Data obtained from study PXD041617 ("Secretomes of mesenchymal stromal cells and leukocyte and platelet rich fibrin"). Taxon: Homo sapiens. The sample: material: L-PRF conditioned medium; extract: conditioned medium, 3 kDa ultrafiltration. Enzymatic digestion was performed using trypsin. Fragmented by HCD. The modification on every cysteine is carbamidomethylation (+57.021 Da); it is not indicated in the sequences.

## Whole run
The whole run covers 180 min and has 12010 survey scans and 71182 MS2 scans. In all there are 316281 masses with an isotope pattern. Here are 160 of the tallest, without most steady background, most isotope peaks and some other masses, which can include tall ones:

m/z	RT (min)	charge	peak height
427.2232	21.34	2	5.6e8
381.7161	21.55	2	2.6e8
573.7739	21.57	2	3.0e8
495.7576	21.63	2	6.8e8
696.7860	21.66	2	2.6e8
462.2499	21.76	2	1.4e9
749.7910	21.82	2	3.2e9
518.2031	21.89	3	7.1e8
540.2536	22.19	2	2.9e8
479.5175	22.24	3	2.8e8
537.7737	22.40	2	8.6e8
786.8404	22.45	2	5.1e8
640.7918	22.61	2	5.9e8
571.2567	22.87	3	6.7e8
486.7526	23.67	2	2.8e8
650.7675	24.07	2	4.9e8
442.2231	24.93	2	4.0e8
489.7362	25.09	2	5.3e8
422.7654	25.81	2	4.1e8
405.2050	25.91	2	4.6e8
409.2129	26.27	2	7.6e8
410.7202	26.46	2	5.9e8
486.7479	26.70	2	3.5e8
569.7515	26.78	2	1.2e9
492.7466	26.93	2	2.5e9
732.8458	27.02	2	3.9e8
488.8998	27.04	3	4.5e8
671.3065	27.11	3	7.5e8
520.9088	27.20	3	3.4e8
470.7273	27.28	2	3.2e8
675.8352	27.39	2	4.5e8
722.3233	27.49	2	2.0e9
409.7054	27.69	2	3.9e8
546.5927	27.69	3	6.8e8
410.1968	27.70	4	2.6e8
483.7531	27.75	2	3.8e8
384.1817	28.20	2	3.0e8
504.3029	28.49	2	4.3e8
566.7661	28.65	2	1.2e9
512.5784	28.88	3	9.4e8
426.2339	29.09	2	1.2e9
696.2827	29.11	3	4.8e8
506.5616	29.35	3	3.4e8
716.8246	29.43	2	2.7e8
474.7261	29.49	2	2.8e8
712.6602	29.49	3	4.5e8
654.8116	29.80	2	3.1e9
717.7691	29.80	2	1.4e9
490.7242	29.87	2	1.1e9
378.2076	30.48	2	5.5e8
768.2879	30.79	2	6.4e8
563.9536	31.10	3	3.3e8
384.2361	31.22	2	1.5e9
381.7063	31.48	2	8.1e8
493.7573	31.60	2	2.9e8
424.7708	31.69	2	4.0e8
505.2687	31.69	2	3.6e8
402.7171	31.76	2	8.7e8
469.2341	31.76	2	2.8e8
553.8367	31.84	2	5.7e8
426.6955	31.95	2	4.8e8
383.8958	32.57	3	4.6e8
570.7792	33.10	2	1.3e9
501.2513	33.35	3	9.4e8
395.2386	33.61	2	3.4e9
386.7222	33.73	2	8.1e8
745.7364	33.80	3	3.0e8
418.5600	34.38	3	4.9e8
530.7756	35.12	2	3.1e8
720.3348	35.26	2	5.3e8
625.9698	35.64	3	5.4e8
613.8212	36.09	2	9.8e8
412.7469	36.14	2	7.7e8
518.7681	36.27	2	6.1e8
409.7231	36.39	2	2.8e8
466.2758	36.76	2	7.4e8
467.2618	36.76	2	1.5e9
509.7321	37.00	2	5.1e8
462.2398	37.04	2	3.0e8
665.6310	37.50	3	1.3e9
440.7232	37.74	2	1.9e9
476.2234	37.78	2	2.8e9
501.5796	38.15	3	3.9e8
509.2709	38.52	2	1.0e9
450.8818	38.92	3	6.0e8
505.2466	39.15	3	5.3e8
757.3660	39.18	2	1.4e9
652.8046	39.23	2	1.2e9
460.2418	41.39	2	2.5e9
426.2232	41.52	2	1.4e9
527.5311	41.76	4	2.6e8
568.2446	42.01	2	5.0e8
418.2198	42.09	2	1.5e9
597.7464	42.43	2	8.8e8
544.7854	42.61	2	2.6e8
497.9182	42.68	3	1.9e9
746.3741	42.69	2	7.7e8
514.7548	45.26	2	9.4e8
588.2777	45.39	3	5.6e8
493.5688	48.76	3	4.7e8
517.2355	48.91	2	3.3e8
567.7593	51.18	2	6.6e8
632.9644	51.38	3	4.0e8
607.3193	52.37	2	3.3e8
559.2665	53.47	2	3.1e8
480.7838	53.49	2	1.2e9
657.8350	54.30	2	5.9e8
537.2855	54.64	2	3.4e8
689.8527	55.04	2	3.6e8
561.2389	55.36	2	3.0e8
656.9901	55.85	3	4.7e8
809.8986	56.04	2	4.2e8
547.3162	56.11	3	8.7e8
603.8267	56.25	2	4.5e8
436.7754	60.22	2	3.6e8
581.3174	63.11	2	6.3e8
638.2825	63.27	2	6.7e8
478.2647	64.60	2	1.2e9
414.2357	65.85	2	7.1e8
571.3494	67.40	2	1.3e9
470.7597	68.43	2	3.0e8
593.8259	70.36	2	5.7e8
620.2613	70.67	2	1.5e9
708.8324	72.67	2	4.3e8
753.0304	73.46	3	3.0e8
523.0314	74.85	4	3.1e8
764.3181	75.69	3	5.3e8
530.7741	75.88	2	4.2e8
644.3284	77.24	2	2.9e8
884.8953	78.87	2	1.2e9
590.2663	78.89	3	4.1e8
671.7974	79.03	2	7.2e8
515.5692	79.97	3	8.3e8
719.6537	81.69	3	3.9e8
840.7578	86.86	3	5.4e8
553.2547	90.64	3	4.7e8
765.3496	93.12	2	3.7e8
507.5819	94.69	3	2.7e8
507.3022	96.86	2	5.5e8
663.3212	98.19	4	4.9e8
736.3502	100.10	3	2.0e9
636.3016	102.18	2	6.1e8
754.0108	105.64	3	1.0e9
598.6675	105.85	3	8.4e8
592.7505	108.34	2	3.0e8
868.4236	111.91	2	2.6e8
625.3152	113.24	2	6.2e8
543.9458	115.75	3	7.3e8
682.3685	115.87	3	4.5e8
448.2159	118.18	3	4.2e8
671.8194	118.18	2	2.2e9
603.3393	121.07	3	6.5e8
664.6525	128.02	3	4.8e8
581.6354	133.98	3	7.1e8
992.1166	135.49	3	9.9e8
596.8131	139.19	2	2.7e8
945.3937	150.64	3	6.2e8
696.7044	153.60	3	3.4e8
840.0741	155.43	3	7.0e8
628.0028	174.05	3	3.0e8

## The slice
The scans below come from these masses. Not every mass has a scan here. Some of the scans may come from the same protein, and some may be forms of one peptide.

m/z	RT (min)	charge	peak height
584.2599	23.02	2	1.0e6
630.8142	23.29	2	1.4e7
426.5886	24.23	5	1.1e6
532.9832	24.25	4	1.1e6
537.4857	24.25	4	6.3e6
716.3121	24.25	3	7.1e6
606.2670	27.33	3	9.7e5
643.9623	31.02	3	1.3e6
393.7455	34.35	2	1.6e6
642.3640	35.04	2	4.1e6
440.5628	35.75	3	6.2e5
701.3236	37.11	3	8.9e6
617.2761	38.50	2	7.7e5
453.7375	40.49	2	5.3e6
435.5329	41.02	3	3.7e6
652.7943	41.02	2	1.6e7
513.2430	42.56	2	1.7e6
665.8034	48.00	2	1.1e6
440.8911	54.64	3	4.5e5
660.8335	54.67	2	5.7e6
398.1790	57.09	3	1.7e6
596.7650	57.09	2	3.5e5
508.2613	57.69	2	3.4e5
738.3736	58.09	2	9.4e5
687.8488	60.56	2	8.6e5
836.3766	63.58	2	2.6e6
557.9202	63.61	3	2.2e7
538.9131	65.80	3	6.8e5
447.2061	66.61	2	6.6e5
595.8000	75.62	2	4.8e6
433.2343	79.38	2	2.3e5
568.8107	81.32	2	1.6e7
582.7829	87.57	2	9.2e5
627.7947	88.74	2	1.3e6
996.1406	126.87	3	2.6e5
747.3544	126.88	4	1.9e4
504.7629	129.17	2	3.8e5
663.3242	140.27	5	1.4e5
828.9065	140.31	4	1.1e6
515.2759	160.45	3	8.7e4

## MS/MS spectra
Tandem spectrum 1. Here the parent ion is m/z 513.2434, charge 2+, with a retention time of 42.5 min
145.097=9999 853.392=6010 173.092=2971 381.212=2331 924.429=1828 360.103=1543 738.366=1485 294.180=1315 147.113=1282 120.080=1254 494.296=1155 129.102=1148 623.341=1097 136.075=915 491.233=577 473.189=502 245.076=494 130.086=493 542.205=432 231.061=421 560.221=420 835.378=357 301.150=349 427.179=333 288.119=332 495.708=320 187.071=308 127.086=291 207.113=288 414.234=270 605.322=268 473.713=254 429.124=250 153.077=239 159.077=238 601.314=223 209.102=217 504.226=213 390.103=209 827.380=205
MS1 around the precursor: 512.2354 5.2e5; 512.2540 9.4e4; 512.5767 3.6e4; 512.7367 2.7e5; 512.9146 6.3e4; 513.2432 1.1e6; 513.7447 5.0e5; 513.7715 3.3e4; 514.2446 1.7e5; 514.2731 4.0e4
Assignments:
147.113,y1
294.180,y2
381.212,y3
494.296,y4
623.341,y5
738.366,y6
853.392,y7
924.429,y8
173.092,b2
288.119,b3
129.102,y1-H2O
130.086,y1-NH3
835.378,y7-H2O
145.097,a2
159.077,internal AD-CO
187.071,internal AD
231.061,internal DD
245.076,internal DE
360.103,internal DDE
473.189,internal DDEL
120.080,imm F
Suggested sequence: TADDELSFK
P(correct): 0.99

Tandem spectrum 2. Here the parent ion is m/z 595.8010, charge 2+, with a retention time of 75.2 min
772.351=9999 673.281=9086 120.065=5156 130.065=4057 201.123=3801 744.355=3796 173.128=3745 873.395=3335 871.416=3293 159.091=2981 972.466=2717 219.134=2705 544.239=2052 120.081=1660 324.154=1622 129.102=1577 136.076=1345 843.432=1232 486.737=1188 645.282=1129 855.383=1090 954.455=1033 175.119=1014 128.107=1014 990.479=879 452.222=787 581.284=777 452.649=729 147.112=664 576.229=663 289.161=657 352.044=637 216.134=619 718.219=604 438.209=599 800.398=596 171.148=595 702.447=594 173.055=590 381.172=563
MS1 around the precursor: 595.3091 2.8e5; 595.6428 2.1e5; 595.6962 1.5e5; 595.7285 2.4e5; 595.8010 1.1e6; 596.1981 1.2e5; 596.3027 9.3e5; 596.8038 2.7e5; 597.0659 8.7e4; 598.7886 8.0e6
Assignments:
120.065,y1
219.134,y2
990.479,y9
201.123,b2
744.355,b7
873.395,b8
972.466,b9
855.383,b8-H2O
954.455,b9-H2O
173.128,a2
324.154,internal PPE
544.239,internal PPEGY
576.229,internal PEGYE
673.281,internal PPEGYE
136.076,imm Y
Suggested sequence: VTPPEGYEVVT
P(correct): 0.99

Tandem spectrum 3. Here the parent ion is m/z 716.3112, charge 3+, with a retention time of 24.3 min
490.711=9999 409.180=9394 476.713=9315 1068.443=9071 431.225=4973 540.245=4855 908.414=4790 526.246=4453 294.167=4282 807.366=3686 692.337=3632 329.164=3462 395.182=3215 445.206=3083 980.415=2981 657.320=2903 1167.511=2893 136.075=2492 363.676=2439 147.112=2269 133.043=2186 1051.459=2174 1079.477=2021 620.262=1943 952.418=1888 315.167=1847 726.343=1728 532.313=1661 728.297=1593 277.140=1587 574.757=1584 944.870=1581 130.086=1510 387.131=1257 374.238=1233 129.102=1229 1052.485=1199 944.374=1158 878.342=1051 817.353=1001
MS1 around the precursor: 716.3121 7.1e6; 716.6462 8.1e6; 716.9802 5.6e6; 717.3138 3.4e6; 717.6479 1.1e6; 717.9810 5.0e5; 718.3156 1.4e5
Assignments:
147.112,y1
374.238,y3
532.313,y5
692.337,y6
807.366,y7
908.414,y8
1068.443,y9
1167.511,y10
294.167,b2
431.225,b3
657.320,b5
329.164,b5(2+)
817.353,b6
409.180,b6(2+)
980.415,b7
490.711,b7(2+)
1079.477,b8
540.245,b8(2+)
620.262,b9(2+)
728.297,b11(2+)
944.374,b15(2+)
129.102,y1-H2O
130.086,y1-NH3
395.182,y7-H2O(2+)
277.140,b2-NH3
878.342,b14-H2O(2+)
952.418,a7
387.131,internal PEC
133.043,imm C(cam)
136.075,imm Y
944.870,b15(2+) M+1
Suggested sequence: HRHPECYVCTDCGTNLK
P(correct): 0.99

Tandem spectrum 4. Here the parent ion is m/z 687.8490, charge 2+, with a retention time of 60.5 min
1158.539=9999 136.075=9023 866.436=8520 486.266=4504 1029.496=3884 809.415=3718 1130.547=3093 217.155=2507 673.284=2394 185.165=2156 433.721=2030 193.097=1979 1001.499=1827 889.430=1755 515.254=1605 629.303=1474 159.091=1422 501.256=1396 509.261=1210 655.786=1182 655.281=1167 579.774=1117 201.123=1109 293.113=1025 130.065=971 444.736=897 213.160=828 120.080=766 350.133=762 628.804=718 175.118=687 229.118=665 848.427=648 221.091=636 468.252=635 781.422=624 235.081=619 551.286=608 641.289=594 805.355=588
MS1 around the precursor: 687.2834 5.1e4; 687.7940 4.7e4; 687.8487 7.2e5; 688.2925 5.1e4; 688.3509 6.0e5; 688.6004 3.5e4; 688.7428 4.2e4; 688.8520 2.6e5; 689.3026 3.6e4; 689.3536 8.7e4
Assignments:
217.155,y2
509.261,y4
889.430,y8
486.266,b4
809.415,b7
866.436,b8
433.721,b8(2+)
1029.496,b9
515.254,b9(2+)
1158.539,b10
579.774,b10(2+)
629.303,b11(2+)
468.252,b4-H2O
848.427,b8-H2O
781.422,a7
1001.499,a9
1130.547,a10
193.097,internal GY-CO
201.123,internal VT
221.091,internal GY
229.118,internal EV
293.113,internal YE
350.133,internal EGY
673.284,internal PPEGYE
136.075,imm Y
Suggested sequence: ERVTPPEGYEVV
P(correct): 0.99

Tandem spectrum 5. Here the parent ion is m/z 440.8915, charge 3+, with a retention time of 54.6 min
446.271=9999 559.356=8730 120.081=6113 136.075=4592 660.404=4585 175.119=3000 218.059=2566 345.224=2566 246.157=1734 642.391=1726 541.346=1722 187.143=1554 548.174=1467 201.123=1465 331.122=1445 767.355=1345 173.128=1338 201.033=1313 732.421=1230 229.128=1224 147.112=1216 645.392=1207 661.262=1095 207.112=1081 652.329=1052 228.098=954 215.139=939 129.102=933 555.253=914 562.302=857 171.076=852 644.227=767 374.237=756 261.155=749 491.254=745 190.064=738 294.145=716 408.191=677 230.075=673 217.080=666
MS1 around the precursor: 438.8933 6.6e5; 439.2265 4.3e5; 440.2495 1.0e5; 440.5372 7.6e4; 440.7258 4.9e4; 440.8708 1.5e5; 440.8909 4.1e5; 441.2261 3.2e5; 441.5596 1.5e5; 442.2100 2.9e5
Assignments:
175.119,y1
246.157,y2
345.224,y3
446.271,y4
559.356,y5
660.404,y6
218.059,b2
548.174,b5
661.262,b6
229.128,y2-NH3
541.346,y5-H2O
642.391,y6-H2O
190.064,a2
173.128,internal TV-CO
187.143,internal LT-CO
201.123,internal TV
215.139,internal LT
217.080,internal TD
230.075,internal DN
331.122,internal TDN
Suggested sequence: GCTDNLTLTVAR
P(correct): 0.99

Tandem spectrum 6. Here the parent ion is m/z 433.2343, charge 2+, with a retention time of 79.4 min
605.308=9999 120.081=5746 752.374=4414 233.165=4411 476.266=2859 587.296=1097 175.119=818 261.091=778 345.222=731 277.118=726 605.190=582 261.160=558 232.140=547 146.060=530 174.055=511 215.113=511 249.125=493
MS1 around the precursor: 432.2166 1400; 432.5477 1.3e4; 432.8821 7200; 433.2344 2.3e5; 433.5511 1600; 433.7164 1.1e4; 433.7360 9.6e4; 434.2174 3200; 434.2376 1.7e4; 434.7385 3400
Assignments:
175.119,y1
232.140,y2
345.222,y3
476.266,y4
605.308,y5
752.374,y6
261.160,b2
215.113,y2-NH3
587.296,y5-H2O
233.165,a2
249.125,internal FE-CO
261.091,internal EM
277.118,internal FE
120.081,imm F
Suggested sequence: LFEMLGR
P(correct): 0.99

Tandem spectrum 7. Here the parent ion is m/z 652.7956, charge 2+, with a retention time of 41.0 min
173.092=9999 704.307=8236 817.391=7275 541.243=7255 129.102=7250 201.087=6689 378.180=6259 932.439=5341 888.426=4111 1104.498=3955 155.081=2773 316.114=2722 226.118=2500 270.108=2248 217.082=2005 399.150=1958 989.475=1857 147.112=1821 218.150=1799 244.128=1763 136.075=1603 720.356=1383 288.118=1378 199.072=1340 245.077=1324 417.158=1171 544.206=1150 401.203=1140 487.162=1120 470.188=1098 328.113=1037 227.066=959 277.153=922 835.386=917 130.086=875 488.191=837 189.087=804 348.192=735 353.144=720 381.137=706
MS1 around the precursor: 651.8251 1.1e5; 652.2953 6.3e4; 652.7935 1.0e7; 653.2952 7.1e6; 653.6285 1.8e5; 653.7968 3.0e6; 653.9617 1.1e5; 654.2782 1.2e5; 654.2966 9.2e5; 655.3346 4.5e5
Assignments:
147.112,y1
218.150,y2
378.180,y3
541.243,y4
704.307,y5
817.391,y6
888.426,y7
989.475,y8
1104.498,y9
201.087,b2
316.114,b3
417.158,b4
129.102,y1-H2O
130.086,y1-NH3
399.150,b4-H2O
470.188,b5-H2O
173.092,a2
288.118,a3
189.087,internal DT-CO
199.072,internal DT-H2O
217.082,internal DT
227.066,internal ED-H2O
245.077,internal ED
277.153,internal LY
348.192,internal ALY
401.203,internal DTAL
487.162,internal YYC
136.075,imm Y
Suggested sequence: AEDTALYYCAK
P(correct): 0.99

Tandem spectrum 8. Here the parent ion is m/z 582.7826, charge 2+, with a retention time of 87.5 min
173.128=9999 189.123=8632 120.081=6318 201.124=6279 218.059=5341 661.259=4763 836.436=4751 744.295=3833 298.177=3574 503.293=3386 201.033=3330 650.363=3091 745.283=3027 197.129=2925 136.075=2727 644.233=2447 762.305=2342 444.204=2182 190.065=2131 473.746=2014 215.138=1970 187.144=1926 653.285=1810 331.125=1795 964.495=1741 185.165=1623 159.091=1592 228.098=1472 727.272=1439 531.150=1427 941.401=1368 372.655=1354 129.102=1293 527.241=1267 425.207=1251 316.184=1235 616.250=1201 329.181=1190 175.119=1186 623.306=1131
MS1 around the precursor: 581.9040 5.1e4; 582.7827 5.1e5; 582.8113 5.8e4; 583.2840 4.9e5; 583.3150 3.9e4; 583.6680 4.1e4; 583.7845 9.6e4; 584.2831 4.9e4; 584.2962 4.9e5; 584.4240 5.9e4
Against scan 5, this peptide measures about 156.10 Da lighter. Recurring here: scan 5's b2 and b6. Shifted by that mass: that scan's y3 to 189.123 (y2 here).
Assignments:
189.123,y2
218.059,b2
661.259,b6
762.305,b7
531.150,b5-NH3
644.233,b6-NH3
744.295,b7-H2O
745.283,b7-NH3
190.065,a2
298.177,internal TLT-H2O
316.184,internal TLT
329.181,internal NLT
331.125,internal TDN
Suggested sequence: GCTDNLTLTVA
P(correct): 0.85

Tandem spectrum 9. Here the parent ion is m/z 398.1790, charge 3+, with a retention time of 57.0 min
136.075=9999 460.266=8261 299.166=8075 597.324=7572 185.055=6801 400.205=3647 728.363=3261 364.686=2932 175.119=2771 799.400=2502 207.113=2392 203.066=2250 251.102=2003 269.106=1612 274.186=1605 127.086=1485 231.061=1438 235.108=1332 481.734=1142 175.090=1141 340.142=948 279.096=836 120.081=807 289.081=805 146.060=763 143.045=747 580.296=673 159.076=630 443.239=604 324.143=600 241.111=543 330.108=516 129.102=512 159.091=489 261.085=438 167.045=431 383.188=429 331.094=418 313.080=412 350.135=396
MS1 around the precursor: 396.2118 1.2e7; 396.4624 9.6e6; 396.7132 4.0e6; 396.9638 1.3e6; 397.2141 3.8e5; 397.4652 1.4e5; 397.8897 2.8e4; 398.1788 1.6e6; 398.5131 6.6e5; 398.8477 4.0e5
Assignments:
175.119,y1
274.186,y2
460.266,y3
597.324,y4
299.166,y4(2+)
728.363,y5
364.686,y5(2+)
799.400,y6
400.205,y6(2+)
481.734,y7(2+)
231.061,b2
443.239,y3-NH3
580.296,y4-NH3
203.066,a2
207.113,internal YA-CO
235.108,internal YA
241.111,internal MH-CO
251.102,internal DY-CO
269.106,internal MH
279.096,internal DY
324.143,internal HW
340.142,internal AMH
350.135,internal DYA
136.075,imm Y
159.091,imm W
Suggested sequence: DDYAMHWVR
P(correct): 0.99

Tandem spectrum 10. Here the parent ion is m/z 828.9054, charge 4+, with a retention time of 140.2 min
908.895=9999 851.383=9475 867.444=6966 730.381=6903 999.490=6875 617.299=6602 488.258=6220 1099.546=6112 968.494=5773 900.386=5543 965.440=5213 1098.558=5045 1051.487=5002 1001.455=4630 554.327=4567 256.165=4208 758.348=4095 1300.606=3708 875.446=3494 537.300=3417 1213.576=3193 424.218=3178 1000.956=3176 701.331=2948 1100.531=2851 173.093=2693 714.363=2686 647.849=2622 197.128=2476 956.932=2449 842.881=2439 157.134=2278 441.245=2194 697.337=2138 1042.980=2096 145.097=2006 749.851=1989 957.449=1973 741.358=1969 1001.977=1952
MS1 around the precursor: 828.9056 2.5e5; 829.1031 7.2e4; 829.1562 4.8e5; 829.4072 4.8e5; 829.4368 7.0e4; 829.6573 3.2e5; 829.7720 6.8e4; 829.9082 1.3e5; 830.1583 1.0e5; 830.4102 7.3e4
Assignments:
488.258,y4
617.299,y5
730.381,y6
867.444,y7
968.494,y8
1213.576,y10
1300.606,y11
701.331,y12(2+)
758.348,y13(2+)
851.383,y15(2+)
908.895,y16(2+)
965.440,y17(2+)
1000.956,y18(2+)
1051.487,y19(2+)
256.165,b3
441.245,b5
554.327,b6
714.363,b7
999.490,b10
1098.558,b11
900.386,y16-NH3(2+)
956.932,y17-NH3(2+)
1042.980,y19-NH3(2+)
424.218,b5-NH3
537.300,b6-NH3
697.337,b7-NH3
145.097,internal TA-CO
173.093,internal TA
1001.455,y18(2+) M+1
Suggested sequence: AALANLCIGDVITAIDGENTSNMTHLEAQNR
P(correct): 0.99

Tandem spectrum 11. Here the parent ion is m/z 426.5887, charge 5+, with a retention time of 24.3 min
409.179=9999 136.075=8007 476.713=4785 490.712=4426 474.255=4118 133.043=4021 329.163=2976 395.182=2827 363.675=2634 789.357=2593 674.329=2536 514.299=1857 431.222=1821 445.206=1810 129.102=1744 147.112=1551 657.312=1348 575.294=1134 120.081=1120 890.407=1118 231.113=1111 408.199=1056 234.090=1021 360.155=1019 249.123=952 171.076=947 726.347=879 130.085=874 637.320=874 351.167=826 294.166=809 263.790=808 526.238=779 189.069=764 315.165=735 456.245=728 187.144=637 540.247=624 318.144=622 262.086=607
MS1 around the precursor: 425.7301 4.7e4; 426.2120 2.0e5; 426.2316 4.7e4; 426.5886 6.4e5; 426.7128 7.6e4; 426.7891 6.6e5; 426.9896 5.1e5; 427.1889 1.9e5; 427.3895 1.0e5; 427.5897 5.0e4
Relative to scan 3, the neutral mass is about 18.00 Da lighter. Shared peaks include that scan's b2, b3, b5, b5(2+), b6(2+), b7(2+), b8(2+) and y1. Shifted by that mass: that scan's y5 to 514.299, y6 to 674.329, y7 to 789.357, y8 to 890.407.
Assignments:
147.112,y1
514.299,y5
674.329,y6
789.357,y7
395.182,y7(2+)
890.407,y8
294.166,b2
431.222,b3
657.312,b5
329.163,b5(2+)
409.179,b6(2+)
490.712,b7(2+)
540.247,b8(2+)
129.102,y1-H2O
130.085,y1-NH3
234.090,internal CT-CO
262.086,internal CT
133.043,imm C(cam)
136.075,imm Y
Suggested sequence: HRHPECYVCTDCGT[Dehydrated]NLK
P(correct): 0.85

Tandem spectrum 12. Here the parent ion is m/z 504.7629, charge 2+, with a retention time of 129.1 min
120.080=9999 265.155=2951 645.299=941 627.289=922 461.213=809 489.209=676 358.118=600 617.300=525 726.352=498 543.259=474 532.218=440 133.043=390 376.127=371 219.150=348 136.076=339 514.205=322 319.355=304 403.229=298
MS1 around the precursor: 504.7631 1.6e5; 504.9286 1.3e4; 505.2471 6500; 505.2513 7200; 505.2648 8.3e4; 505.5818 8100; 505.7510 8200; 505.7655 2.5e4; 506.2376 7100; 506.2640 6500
Assignments:
265.155,y2
376.127,b4
489.209,b5
645.299,b7
358.118,b4-H2O
627.289,b7-H2O
726.352,b8-H2O
133.043,a1
120.080,imm F
Suggested sequence: CGTGIVGVFV
P(correct): 0.85

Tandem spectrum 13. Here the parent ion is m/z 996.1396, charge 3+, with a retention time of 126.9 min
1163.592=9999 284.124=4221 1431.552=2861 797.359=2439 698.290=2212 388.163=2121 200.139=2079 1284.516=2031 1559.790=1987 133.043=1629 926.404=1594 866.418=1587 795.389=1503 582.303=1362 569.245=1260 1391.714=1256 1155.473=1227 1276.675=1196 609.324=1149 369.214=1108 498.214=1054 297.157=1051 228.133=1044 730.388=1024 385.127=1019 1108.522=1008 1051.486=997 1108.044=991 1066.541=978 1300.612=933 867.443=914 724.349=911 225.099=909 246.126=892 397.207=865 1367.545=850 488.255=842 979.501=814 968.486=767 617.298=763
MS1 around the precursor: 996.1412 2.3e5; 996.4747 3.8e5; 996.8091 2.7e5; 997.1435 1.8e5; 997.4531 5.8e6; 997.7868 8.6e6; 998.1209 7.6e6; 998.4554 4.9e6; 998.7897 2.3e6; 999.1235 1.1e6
Against scan 10, this peptide measures about 326.20 Da lighter. Shared peaks include scan 10's y4, y5, y6, y7, y8, y11 and y19(2+). Moved by the same mass: that scan's b6 to 228.133 (b2 here), b7 to 388.163 (b3 here).
Assignments:
488.255,y4
617.298,y5
730.388,y6
867.443,y7
968.486,y8
1300.612,y11
1051.486,y19(2+)
1108.044,y20(2+)
228.133,b2
388.163,b3
200.139,a2
133.043,imm C(cam)
Suggested sequence: NLCIGDVITAIDGENTSNMTHLEAQNR
P(correct): 0.90

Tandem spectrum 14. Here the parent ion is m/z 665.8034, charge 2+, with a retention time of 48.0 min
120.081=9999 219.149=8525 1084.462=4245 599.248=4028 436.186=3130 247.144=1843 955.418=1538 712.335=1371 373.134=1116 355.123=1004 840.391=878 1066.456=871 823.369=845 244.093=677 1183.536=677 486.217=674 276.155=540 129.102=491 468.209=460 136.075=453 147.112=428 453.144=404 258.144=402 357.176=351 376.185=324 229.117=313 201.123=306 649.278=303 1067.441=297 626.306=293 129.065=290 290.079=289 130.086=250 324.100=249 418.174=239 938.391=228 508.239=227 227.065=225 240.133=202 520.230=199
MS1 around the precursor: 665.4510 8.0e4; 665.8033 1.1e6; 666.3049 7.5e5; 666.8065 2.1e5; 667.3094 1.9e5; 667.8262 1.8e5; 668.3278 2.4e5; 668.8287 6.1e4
Assignments:
147.112,y1
276.155,y2
436.186,y3
599.248,y4
712.335,y5
840.391,y6
955.418,y7
1084.462,y8
1183.536,y9
247.144,b2
376.185,b3
129.102,y1-H2O
130.086,y1-NH3
258.144,y2-H2O
418.174,y3-H2O
823.369,y6-NH3
938.391,y7-NH3
1066.456,y8-H2O
1067.441,y8-NH3
219.149,a2
201.123,internal VE-CO
229.117,internal VE
244.093,internal DQ
290.079,internal CE
324.100,internal YC
355.123,internal EDQ-H2O
357.176,internal DQI
373.134,internal EDQ
453.144,internal YCE
486.217,internal EDQI
120.081,imm F
136.075,imm Y
Suggested sequence: FVEDQIYCEK
P(correct): 0.99

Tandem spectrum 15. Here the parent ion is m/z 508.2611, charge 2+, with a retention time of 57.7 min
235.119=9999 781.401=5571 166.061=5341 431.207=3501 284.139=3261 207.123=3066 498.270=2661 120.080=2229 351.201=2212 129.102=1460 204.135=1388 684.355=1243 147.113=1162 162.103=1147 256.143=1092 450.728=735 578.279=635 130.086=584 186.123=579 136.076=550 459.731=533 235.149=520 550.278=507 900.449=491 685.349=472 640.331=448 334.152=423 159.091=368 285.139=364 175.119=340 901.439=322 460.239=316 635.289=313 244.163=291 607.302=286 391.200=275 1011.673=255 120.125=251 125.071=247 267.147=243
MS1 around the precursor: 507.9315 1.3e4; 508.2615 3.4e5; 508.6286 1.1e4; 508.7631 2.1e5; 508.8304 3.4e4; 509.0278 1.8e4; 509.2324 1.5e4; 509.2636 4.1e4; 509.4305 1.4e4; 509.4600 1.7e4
Assignments:
147.113,y1
204.135,y2
351.201,y3
498.270,y4
684.355,y5
781.401,y6
391.200,y6(2+)
459.731,y7(2+)
235.119,b2
129.102,y1-H2O
130.086,y1-NH3
186.123,y2-H2O
901.439,y7-NH3
207.123,a2
256.143,internal PW-CO
284.139,internal PW
334.152,internal WF
431.207,internal PWF
578.279,internal PWFF
120.080,imm F
159.091,imm W
Suggested sequence: PHPWFFGK
P(correct): 0.99

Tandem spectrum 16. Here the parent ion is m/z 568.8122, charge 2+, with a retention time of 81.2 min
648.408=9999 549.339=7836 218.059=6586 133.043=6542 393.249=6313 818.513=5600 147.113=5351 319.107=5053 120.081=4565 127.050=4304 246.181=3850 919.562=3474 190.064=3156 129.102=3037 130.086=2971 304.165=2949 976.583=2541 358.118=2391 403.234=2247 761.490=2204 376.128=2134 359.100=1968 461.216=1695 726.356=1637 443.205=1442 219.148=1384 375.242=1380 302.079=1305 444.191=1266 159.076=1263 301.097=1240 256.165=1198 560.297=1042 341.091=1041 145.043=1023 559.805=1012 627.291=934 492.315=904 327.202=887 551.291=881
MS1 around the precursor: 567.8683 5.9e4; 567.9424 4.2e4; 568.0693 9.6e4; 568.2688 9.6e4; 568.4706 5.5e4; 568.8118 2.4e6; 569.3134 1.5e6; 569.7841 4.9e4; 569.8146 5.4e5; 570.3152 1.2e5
Assignments:
147.113,y1
246.181,y2
393.249,y3
492.315,y4
549.339,y5
648.408,y6
761.490,y7
818.513,y8
919.562,y9
976.583,y10
218.059,b2
319.107,b3
376.128,b4
129.102,y1-H2O
130.086,y1-NH3
375.242,y3-H2O
301.097,b3-H2O
358.118,b4-H2O
627.291,b7-H2O
726.356,b8-H2O
133.043,a1
190.064,a2
559.805,precursor-H2O(2+)
560.297,precursor-NH3(2+)
159.076,internal GT
256.165,internal VGV
304.165,internal GVF
327.202,internal GIVG
403.234,internal VGVF
120.081,imm F
Suggested sequence: CGTGIVGVFVK
P(correct): 0.99

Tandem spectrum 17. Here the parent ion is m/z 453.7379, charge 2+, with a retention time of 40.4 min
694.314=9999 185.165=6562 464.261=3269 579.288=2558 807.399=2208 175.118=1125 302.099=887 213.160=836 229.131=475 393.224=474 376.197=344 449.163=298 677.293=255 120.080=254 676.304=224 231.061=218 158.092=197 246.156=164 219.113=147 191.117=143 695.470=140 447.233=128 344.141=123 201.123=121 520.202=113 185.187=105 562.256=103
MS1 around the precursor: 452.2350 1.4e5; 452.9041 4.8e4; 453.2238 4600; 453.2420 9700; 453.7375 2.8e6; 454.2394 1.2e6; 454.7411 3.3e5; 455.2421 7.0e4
Assignments:
175.118,y1
579.288,y4
694.314,y5
807.399,y6
213.160,b2
158.092,y1-NH3
562.256,y4-NH3
676.304,y5-H2O
677.293,y5-NH3
185.165,a2
520.202,internal DM[Oxidation]EK
Suggested sequence: VLDM[Oxidation]EKR
P(correct): 0.95

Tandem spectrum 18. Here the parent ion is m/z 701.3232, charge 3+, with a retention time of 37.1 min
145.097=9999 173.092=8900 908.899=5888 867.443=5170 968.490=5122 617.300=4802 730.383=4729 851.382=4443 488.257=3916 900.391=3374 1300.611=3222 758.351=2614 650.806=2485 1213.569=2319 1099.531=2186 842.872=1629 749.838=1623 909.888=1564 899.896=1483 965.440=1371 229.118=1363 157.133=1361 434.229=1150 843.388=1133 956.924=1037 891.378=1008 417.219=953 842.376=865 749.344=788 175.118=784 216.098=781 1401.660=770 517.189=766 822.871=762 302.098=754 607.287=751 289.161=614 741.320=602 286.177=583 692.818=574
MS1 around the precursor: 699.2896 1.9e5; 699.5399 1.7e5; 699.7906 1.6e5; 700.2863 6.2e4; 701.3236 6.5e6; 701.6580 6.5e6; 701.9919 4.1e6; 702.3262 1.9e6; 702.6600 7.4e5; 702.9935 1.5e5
Against scan 13, this peptide measures about 884.45 Da lighter. Recurring here: scan 13's y4, y5, y6, y7, y8 and y11.
Assignments:
175.118,y1
289.161,y2
417.219,y3
488.257,y4
617.300,y5
730.383,y6
867.443,y7
434.229,y7(2+)
968.490,y8
1099.531,y9
1213.569,y10
607.287,y10(2+)
1300.611,y11
650.806,y11(2+)
1401.660,y12
758.351,y13(2+)
822.871,y14(2+)
851.382,y15(2+)
908.899,y16(2+)
965.440,y17(2+)
173.092,b2
286.177,b3
692.818,y12-NH3(2+)
749.344,y13-H2O(2+)
749.838,y13-NH3(2+)
842.376,y15-H2O(2+)
842.872,y15-NH3(2+)
899.896,y16-H2O(2+)
900.391,y16-NH3(2+)
956.924,y17-NH3(2+)
145.097,a2
216.098,internal NT
229.118,internal ID
302.098,internal DGE
Suggested sequence: TAIDGENTSNMTHLEAQNR
P(correct): 0.99

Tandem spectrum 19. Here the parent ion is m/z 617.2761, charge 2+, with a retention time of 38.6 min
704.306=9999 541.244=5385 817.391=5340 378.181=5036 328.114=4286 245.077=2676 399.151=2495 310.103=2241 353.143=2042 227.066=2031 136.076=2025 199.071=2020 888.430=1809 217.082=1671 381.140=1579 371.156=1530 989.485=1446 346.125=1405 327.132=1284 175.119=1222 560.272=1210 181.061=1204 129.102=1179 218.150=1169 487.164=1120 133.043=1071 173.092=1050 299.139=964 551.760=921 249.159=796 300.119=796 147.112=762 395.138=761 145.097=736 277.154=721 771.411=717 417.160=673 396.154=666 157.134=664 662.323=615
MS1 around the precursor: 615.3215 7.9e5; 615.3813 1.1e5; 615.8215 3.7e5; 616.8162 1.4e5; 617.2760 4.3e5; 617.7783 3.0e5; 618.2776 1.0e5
Against scan 7, this peptide measures about 71.04 Da lighter. Recurring here: that scan's y1, y2, y3, y4, y5, y6, y7 and y8. Moved by the same mass: scan 7's b3 to 245.077 (b2 here), b4 to 346.125 (b3 here).
Assignments:
147.112,y1
218.150,y2
378.181,y3
541.244,y4
704.306,y5
817.391,y6
888.430,y7
989.485,y8
245.077,b2
346.125,b3
417.160,b4
129.102,y1-H2O
227.066,b2-H2O
328.114,b3-H2O
399.151,b4-H2O
217.082,a2
145.097,internal TA-CO
173.092,internal TA
249.159,internal LY-CO
277.154,internal LY
299.139,internal YY-CO
327.132,internal YY
395.138,internal YCA
487.164,internal YYC
133.043,imm C(cam)
136.076,imm Y
Suggested sequence: EDTALYYCAK
P(correct): 0.99

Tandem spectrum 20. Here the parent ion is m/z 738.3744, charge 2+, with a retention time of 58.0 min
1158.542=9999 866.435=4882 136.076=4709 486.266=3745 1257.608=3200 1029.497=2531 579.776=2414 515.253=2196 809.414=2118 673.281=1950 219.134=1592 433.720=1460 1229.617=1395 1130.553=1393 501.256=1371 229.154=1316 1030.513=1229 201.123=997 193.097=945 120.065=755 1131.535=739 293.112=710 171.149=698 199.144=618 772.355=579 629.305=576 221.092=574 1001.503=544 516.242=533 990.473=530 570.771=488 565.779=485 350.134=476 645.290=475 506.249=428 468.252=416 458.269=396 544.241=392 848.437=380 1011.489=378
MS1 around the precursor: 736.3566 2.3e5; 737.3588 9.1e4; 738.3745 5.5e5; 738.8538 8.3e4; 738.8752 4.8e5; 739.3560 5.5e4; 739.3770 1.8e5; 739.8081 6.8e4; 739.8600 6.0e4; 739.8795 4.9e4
Against scan 4, the neutral mass is about 101.05 Da heavier. Shared peaks include scan 4's b7, b8, b8(2+), b9, b9(2+), b10, b10(2+) and b11(2+). Moved by the same mass: that scan's y8 to 990.473 (y9 here).
Assignments:
120.065,y1
219.134,y2
990.473,y9
486.266,b4
809.414,b7
866.435,b8
433.720,b8(2+)
1029.497,b9
515.253,b9(2+)
1158.542,b10
579.776,b10(2+)
1257.608,b11
629.305,b11(2+)
201.123,y2-H2O
468.252,b4-H2O
1011.489,b9-H2O
506.249,b9-H2O(2+)
570.771,b10-H2O(2+)
458.269,a4
1001.503,a9
1130.553,a10
1229.617,a11
171.149,internal VV-CO
193.097,internal GY-CO
199.144,internal VV
221.092,internal GY
293.112,internal YE
350.134,internal EGY
544.241,internal PPEGY
673.281,internal PPEGYE
136.076,imm Y
Suggested sequence: ERVTPPEGYEVVT
P(correct): 0.99

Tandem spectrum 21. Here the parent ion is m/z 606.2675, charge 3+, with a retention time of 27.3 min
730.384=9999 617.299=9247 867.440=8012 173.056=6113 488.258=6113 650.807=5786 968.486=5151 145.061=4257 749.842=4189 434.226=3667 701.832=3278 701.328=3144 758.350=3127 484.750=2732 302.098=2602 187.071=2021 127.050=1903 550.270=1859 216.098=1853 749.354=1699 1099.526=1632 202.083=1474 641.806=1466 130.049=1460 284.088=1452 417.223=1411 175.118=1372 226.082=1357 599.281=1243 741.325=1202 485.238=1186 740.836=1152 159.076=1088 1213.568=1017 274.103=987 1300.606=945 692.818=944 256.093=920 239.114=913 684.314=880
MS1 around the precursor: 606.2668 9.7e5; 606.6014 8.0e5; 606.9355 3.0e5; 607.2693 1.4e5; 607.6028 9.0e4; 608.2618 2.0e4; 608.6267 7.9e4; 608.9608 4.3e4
Compared with scan 18, the neutral mass is about 285.17 Da lighter. Shared peaks include scan 18's y7, y7(2+), y8, y9, y10, y11, y11(2+) and y13(2+).
Assignments:
175.118,y1
417.223,y3
488.258,y4
617.299,y5
730.384,y6
867.440,y7
434.226,y7(2+)
968.486,y8
484.750,y8(2+)
1099.526,y9
550.270,y9(2+)
1213.568,y10
1300.606,y11
650.807,y11(2+)
701.328,y12(2+)
758.350,y13(2+)
173.056,b2
302.098,b3
599.281,y5-H2O
641.806,y11-H2O(2+)
692.818,y12-NH3(2+)
749.354,y13-H2O(2+)
749.842,y13-NH3(2+)
284.088,b3-H2O
145.061,a2
274.103,a3
159.076,internal GE-CO
187.071,internal GE
202.083,internal SN
216.098,internal NT
239.114,internal TH
701.832,y12(2+) M+1
Suggested sequence: DGENTSNMTHLEAQNR
P(correct): 0.99

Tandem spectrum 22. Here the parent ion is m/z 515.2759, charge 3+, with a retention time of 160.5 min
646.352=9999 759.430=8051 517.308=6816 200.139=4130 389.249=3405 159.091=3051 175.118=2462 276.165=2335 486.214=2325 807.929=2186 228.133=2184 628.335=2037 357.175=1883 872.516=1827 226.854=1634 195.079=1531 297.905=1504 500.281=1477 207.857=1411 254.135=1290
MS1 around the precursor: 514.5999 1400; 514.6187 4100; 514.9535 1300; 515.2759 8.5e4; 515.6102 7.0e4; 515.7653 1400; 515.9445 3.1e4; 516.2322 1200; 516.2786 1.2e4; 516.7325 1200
Assignments:
175.118,y1
276.165,y2
389.249,y3
517.308,y4
646.352,y5
759.430,y6
872.516,y7
228.133,b2
357.175,b3
486.214,b4
500.281,y4-NH3
628.335,y5-H2O
200.139,a2
159.091,imm W
Suggested sequence: NLEEWILEQLTR
P(correct): 0.99

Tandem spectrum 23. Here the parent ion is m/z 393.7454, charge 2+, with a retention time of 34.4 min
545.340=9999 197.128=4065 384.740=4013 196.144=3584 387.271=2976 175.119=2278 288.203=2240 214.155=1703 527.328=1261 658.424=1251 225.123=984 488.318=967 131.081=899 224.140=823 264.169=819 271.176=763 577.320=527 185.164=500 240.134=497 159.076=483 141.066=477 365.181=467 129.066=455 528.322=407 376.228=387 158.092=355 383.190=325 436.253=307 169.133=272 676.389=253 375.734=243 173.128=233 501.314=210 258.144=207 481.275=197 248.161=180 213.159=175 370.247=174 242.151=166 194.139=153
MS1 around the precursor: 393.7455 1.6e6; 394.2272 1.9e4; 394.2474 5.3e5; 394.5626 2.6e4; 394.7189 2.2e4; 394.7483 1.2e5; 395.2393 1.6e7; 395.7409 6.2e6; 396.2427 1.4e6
Assignments:
175.119,y1
288.203,y2
488.318,y4
545.340,y5
658.424,y6
242.151,b2
158.092,y1-NH3
527.328,y5-H2O
264.169,y5-H2O(2+)
224.140,b2-H2O
225.123,b2-NH3
481.275,b5-H2O
214.155,a2
271.176,a3
384.740,precursor-H2O(2+)
240.134,internal LGS-H2O
258.144,internal LGS
Suggested sequence: QLGSLLR
P(correct): 0.98

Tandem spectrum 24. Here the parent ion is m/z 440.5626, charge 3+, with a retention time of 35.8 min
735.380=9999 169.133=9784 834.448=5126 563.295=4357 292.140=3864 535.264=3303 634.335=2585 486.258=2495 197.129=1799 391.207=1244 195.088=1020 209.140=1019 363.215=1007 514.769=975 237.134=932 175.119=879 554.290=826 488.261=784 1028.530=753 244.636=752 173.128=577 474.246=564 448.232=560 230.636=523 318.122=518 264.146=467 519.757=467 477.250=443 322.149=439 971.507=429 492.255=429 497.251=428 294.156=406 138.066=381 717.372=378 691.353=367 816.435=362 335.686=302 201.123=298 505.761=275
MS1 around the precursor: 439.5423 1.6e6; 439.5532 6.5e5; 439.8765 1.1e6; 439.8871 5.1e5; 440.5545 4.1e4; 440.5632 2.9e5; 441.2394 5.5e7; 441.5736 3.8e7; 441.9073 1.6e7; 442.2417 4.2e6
Assignments:
175.119,y1
971.507,y9
486.258,y9(2+)
1028.530,y10
514.769,y10(2+)
563.295,y11(2+)
195.088,b2
292.140,b3
448.232,b5
535.264,b6
477.250,y9-H2O(2+)
505.761,y10-H2O(2+)
554.290,y11-H2O(2+)
264.146,a3
Suggested sequence: HGPGVST[Formyl]PDVAVR
P(correct): 0.75

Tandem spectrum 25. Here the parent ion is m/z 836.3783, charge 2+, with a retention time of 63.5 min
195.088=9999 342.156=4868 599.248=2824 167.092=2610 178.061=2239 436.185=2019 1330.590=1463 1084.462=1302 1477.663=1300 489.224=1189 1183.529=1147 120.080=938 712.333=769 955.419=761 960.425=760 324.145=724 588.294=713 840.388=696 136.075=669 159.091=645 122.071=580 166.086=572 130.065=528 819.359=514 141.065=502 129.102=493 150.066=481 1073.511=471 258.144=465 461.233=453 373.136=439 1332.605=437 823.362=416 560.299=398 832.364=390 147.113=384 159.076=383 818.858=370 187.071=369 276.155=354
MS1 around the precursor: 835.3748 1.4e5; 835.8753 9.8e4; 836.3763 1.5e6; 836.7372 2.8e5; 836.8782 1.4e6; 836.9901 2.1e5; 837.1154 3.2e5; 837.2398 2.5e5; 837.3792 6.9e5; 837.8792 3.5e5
Compared with scan 14, the neutral mass is about 341.15 Da heavier. Shared peaks include that scan's y2, y3, y4, y5, y6, y7, y8 and y9. Moved by the same mass: scan 14's b2 to 588.294 (b5 here).
Assignments:
147.113,y1
276.155,y2
436.185,y3
599.248,y4
712.333,y5
840.388,y6
955.419,y7
1084.462,y8
1183.529,y9
1330.590,y10
1477.663,y11
195.088,b2
342.156,b3
489.224,b4
588.294,b5
832.364,b7
960.425,b8
1073.511,b9
129.102,y1-H2O
258.144,y2-H2O
823.362,y6-NH3
324.145,b3-H2O
167.092,a2
461.233,a4
560.299,a5
373.136,internal EDQ
120.080,imm F
136.075,imm Y
Suggested sequence: GHFFVEDQIYCEK
P(correct): 0.99

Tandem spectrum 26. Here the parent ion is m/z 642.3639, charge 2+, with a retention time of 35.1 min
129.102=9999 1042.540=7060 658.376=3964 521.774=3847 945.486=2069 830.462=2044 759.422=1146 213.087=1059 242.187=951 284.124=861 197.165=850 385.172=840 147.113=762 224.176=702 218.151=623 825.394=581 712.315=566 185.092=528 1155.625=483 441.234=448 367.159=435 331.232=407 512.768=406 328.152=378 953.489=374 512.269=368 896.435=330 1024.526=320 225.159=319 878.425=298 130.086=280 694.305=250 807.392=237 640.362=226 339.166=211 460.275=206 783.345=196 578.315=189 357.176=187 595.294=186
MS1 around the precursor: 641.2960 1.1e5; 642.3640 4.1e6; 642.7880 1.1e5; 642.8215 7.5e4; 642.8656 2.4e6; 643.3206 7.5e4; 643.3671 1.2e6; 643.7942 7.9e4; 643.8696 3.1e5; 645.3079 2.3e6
Assignments: none
Suggested sequence: no confident match

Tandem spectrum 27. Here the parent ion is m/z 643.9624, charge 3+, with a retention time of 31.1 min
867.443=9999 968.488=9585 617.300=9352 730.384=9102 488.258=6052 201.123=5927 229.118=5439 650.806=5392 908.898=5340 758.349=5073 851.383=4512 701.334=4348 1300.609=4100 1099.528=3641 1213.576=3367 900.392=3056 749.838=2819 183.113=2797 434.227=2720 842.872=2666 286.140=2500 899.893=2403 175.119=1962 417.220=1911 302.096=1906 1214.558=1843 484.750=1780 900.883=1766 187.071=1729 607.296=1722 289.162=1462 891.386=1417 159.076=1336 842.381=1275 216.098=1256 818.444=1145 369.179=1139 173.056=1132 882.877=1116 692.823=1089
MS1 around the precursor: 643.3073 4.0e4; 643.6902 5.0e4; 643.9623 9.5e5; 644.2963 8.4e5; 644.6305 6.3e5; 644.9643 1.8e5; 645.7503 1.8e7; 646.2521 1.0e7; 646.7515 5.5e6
Compared with scan 21, this peptide measures about 113.08 Da heavier. The peaks in common include that scan's y8, y8(2+), y9, y10, y11, y11(2+), y12(2+) and y13(2+). Shifted by that mass: that scan's b2 to 286.140 (b3 here).
Assignments:
175.119,y1
289.162,y2
417.220,y3
488.258,y4
617.300,y5
730.384,y6
867.443,y7
434.227,y7(2+)
968.488,y8
484.750,y8(2+)
1099.528,y9
1213.576,y10
607.296,y10(2+)
1300.609,y11
650.806,y11(2+)
701.334,y12(2+)
758.349,y13(2+)
851.383,y15(2+)
908.898,y16(2+)
229.118,b2
286.140,b3
692.823,y12-NH3(2+)
749.838,y13-NH3(2+)
842.381,y15-H2O(2+)
842.872,y15-NH3(2+)
899.893,y16-H2O(2+)
900.392,y16-NH3(2+)
201.123,a2
159.076,internal GE-CO
173.056,internal DG
187.071,internal GE
216.098,internal NT
302.096,internal DGE
Suggested sequence: IDGENTSNMTHLEAQNR
P(correct): 0.99

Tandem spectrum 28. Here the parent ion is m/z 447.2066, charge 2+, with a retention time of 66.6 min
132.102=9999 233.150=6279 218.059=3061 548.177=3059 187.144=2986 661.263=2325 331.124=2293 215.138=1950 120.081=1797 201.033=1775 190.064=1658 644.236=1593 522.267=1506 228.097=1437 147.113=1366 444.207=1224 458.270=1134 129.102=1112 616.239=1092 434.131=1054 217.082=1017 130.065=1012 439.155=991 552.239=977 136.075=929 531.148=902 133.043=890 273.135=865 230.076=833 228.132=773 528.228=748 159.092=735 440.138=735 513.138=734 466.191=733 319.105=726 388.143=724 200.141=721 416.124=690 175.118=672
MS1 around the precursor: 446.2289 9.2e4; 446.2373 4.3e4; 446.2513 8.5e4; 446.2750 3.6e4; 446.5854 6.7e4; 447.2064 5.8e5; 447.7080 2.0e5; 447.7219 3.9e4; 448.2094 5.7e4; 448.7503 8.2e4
Relative to scan 5, this peptide measures about 427.25 Da lighter. The peaks in common include that scan's b2, b5 and b6. Moved by the same mass: scan 5's y5 to 132.102 (y1 here), y6 to 233.150 (y2 here).
Assignments:
132.102,y1
233.150,y2
218.059,b2
319.105,b3
434.131,b4
548.177,b5
661.263,b6
215.138,y2-H2O
416.124,b4-H2O
531.148,b5-NH3
644.236,b6-NH3
190.064,a2
200.141,internal NL-CO
217.082,internal TD
228.132,internal NL
230.076,internal DN
331.124,internal TDN
444.207,internal TDNL
133.043,imm C(cam)
Suggested sequence: GCTDNLTL
P(correct): 0.99

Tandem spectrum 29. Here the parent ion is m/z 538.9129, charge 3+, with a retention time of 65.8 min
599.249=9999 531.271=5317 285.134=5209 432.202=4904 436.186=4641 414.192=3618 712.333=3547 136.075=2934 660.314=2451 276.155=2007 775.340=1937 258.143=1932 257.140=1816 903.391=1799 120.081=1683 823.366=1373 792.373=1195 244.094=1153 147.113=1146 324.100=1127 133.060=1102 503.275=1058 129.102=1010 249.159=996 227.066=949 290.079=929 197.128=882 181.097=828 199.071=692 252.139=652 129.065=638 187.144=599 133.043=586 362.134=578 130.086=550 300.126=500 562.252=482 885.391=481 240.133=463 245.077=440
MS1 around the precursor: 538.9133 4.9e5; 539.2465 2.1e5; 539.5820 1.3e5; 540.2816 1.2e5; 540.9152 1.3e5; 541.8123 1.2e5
Compared with scan 25, the neutral mass is about 57.03 Da lighter. The peaks in common include scan 25's y1, y2, y3, y4 and y5. Shifted by that mass: that scan's b3 to 285.134 (b2 here), b4 to 432.202 (b3 here), b5 to 531.271 (b4 here), b7 to 775.340 (b6 here), b8 to 903.391 (b7 here).
Assignments:
147.113,y1
276.155,y2
436.186,y3
599.249,y4
300.126,y4(2+)
712.333,y5
285.134,b2
432.202,b3
531.271,b4
660.314,b5
775.340,b6
903.391,b7
129.102,y1-H2O
130.086,y1-NH3
258.143,y2-H2O
823.366,y6-NH3
414.192,b3-H2O
885.391,b7-H2O
257.140,a2
503.275,a4
227.066,internal ED-H2O
244.094,internal DQ
245.077,internal ED
290.079,internal CE
324.100,internal YC
120.081,imm F
133.043,imm C(cam)
136.075,imm Y
Suggested sequence: HFFVEDQIYCEK
P(correct): 0.99

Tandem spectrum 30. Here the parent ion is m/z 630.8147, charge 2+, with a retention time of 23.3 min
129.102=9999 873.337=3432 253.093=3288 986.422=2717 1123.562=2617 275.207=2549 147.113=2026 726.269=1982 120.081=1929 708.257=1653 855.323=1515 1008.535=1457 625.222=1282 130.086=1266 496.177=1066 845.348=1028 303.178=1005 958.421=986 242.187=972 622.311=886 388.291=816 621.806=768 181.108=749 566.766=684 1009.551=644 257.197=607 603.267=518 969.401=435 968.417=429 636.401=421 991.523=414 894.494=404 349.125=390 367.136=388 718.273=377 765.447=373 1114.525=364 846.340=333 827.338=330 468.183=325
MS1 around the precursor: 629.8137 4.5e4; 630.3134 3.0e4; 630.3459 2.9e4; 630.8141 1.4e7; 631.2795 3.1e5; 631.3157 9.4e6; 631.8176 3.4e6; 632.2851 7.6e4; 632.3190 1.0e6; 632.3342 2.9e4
Assignments: none
Suggested sequence: no reliable match

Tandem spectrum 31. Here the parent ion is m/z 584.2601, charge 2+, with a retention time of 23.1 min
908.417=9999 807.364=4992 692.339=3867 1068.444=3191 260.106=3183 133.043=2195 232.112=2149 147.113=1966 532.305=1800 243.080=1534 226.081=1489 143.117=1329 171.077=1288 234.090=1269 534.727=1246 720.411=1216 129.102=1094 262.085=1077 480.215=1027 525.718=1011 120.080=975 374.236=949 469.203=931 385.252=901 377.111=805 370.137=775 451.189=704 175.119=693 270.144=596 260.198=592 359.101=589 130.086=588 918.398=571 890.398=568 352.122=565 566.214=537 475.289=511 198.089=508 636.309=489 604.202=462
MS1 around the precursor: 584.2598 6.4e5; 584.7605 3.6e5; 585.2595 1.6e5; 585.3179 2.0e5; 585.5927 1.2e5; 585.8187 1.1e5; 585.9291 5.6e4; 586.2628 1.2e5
Relative to scan 3, the neutral mass is about 979.41 Da lighter. Shared peaks include scan 3's y1, y3, y5, y6, y7, y8 and y9.
Assignments:
147.113,y1
260.198,y2
374.236,y3
475.289,y4
532.305,y5
692.339,y6
807.364,y7
908.417,y8
1068.444,y9
534.727,y9(2+)
260.106,b2
129.102,y1-H2O
130.086,y1-NH3
890.398,y8-H2O
525.718,y9-H2O(2+)
232.112,a2
234.090,internal CT-CO
262.085,internal CT
359.101,internal CTD-H2O
377.111,internal CTD
133.043,imm C(cam)
Suggested sequence: VCTDCGTNLK
P(correct): 0.99

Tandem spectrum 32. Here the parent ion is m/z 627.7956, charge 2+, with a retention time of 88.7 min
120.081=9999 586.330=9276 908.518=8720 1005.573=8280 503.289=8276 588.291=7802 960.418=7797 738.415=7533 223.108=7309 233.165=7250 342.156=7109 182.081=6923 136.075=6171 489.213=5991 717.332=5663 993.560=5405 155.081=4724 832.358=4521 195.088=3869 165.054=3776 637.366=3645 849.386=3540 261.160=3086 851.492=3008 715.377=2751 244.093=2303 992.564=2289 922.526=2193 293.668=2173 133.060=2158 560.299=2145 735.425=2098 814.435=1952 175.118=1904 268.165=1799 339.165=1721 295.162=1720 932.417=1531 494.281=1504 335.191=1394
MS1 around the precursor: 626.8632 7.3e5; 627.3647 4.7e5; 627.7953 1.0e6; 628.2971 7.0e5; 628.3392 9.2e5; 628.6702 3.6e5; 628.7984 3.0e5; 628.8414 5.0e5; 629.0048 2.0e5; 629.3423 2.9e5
Relative to scan 25, this peptide measures about 417.17 Da lighter. Recurring here: scan 25's b2, b3, b5, b7 and b8. Shifted by that mass: scan 25's y4 to 182.081 (y1 here), y5 to 295.162 (y2 here).
Assignments:
182.081,y1
295.162,y2
195.088,b2
342.156,b3
588.291,b5
717.332,b6
832.358,b7
960.418,b8
560.299,a5
932.417,a8
120.081,imm F
136.075,imm Y
Suggested sequence: GHFFVEDQIY
P(correct): 0.99

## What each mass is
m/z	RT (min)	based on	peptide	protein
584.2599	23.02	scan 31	VCTDCGTNLK	PDLIM1
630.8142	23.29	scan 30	unknown	-
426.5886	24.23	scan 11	HRHPECYVCTDCGT[Dehydrated]NLK	PDLIM1
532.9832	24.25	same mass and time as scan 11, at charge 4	HRHPECYVCTDCGT[Dehydrated]NLK	PDLIM1
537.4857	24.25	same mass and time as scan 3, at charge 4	HRHPECYVCTDCGTNLK	PDLIM1
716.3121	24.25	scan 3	HRHPECYVCTDCGTNLK	PDLIM1
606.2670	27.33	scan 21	DGENTSNMTHLEAQNR	PDLIM1
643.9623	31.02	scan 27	IDGENTSNMTHLEAQNR	PDLIM1
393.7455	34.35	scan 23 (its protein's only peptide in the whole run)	QLGSLLR	PEAK3 (or a close relative) (rests on one peptide)
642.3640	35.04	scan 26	unknown	-
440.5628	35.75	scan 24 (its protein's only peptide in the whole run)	HGPGVST[Formyl]PDVAVR (uncertain)	NEO1, if the peptide is right (rests on one peptide)
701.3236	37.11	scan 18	TAIDGENTSNMTHLEAQNR	PDLIM1
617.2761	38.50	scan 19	EDTALYYCAK	IGHV3-43D (or a close relative)
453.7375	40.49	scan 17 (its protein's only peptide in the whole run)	VLDM[Oxidation]EKR	EVI5L (rests on one peptide)
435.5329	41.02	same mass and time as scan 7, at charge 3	AEDTALYYCAK	IGHV3-43D (or a close relative)
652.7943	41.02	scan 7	AEDTALYYCAK	IGHV3-43D (or a close relative)
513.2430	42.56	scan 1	TADDELSFK	GRB2
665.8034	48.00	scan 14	FVEDQIYCEK	PDLIM1
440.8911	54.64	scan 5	GCTDNLTLTVAR	PDLIM1
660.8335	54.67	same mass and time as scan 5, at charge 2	GCTDNLTLTVAR	PDLIM1
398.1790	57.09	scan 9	DDYAMHWVR	IGHV3-43D (or a close relative)
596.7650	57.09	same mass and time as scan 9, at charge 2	DDYAMHWVR	IGHV3-43D (or a close relative)
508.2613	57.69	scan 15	PHPWFFGK	GRB2
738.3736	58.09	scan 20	ERVTPPEGYEVVT	PDLIM1
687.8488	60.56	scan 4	ERVTPPEGYEVV	PDLIM1
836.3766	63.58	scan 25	GHFFVEDQIYCEK	PDLIM1
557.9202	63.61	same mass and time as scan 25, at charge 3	GHFFVEDQIYCEK	PDLIM1
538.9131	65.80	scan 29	HFFVEDQIYCEK	PDLIM1
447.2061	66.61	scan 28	GCTDNLTL	PDLIM1
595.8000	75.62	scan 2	VTPPEGYEVVT	PDLIM1
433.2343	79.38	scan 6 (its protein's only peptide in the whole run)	LFEMLGR	WAS (rests on one peptide)
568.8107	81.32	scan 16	CGTGIVGVFVK	PDLIM1
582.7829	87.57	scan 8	GCTDNLTLTVA	PDLIM1
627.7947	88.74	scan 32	GHFFVEDQIY	PDLIM1
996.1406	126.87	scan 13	NLCIGDVITAIDGENTSNMTHLEAQNR	PDLIM1
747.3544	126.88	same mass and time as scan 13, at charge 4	NLCIGDVITAIDGENTSNMTHLEAQNR	PDLIM1
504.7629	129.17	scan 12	CGTGIVGVFV	PDLIM1
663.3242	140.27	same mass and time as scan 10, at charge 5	AALANLCIGDVITAIDGENTSNMTHLEAQNR	PDLIM1
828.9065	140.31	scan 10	AALANLCIGDVITAIDGENTSNMTHLEAQNR	PDLIM1
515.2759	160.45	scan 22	NLEEWILEQLTR	PPP1R14B (or a close relative)

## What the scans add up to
- Scans 1 and 15: 2 peptides of Growth factor receptor-bound protein 2 (GRB2, P62993). These scans cover residues 12-20 and 57-64 of its 217 residues.
- Scans 2, 3, 4, 5, 8, 10, 11, 12, 13, 14, 16, 18, 20, 21, 25, 27, 28, 29, 31 and 32: 19 peptides of PDZ and LIM domain protein 1 (PDLIM1, O00151). These scans cover residues 39-69, 72-83, 263-273, 278-294, 297-309 and 313-325 of its 329 residues.
- Scans 7, 9 and 19: 3 peptides of Immunoglobulin heavy variable 3-43D (IGHV3-43D, P0DP04). These scans cover residues 49-57 and 107-117 of its 118 residues. Each could also come from a close relative.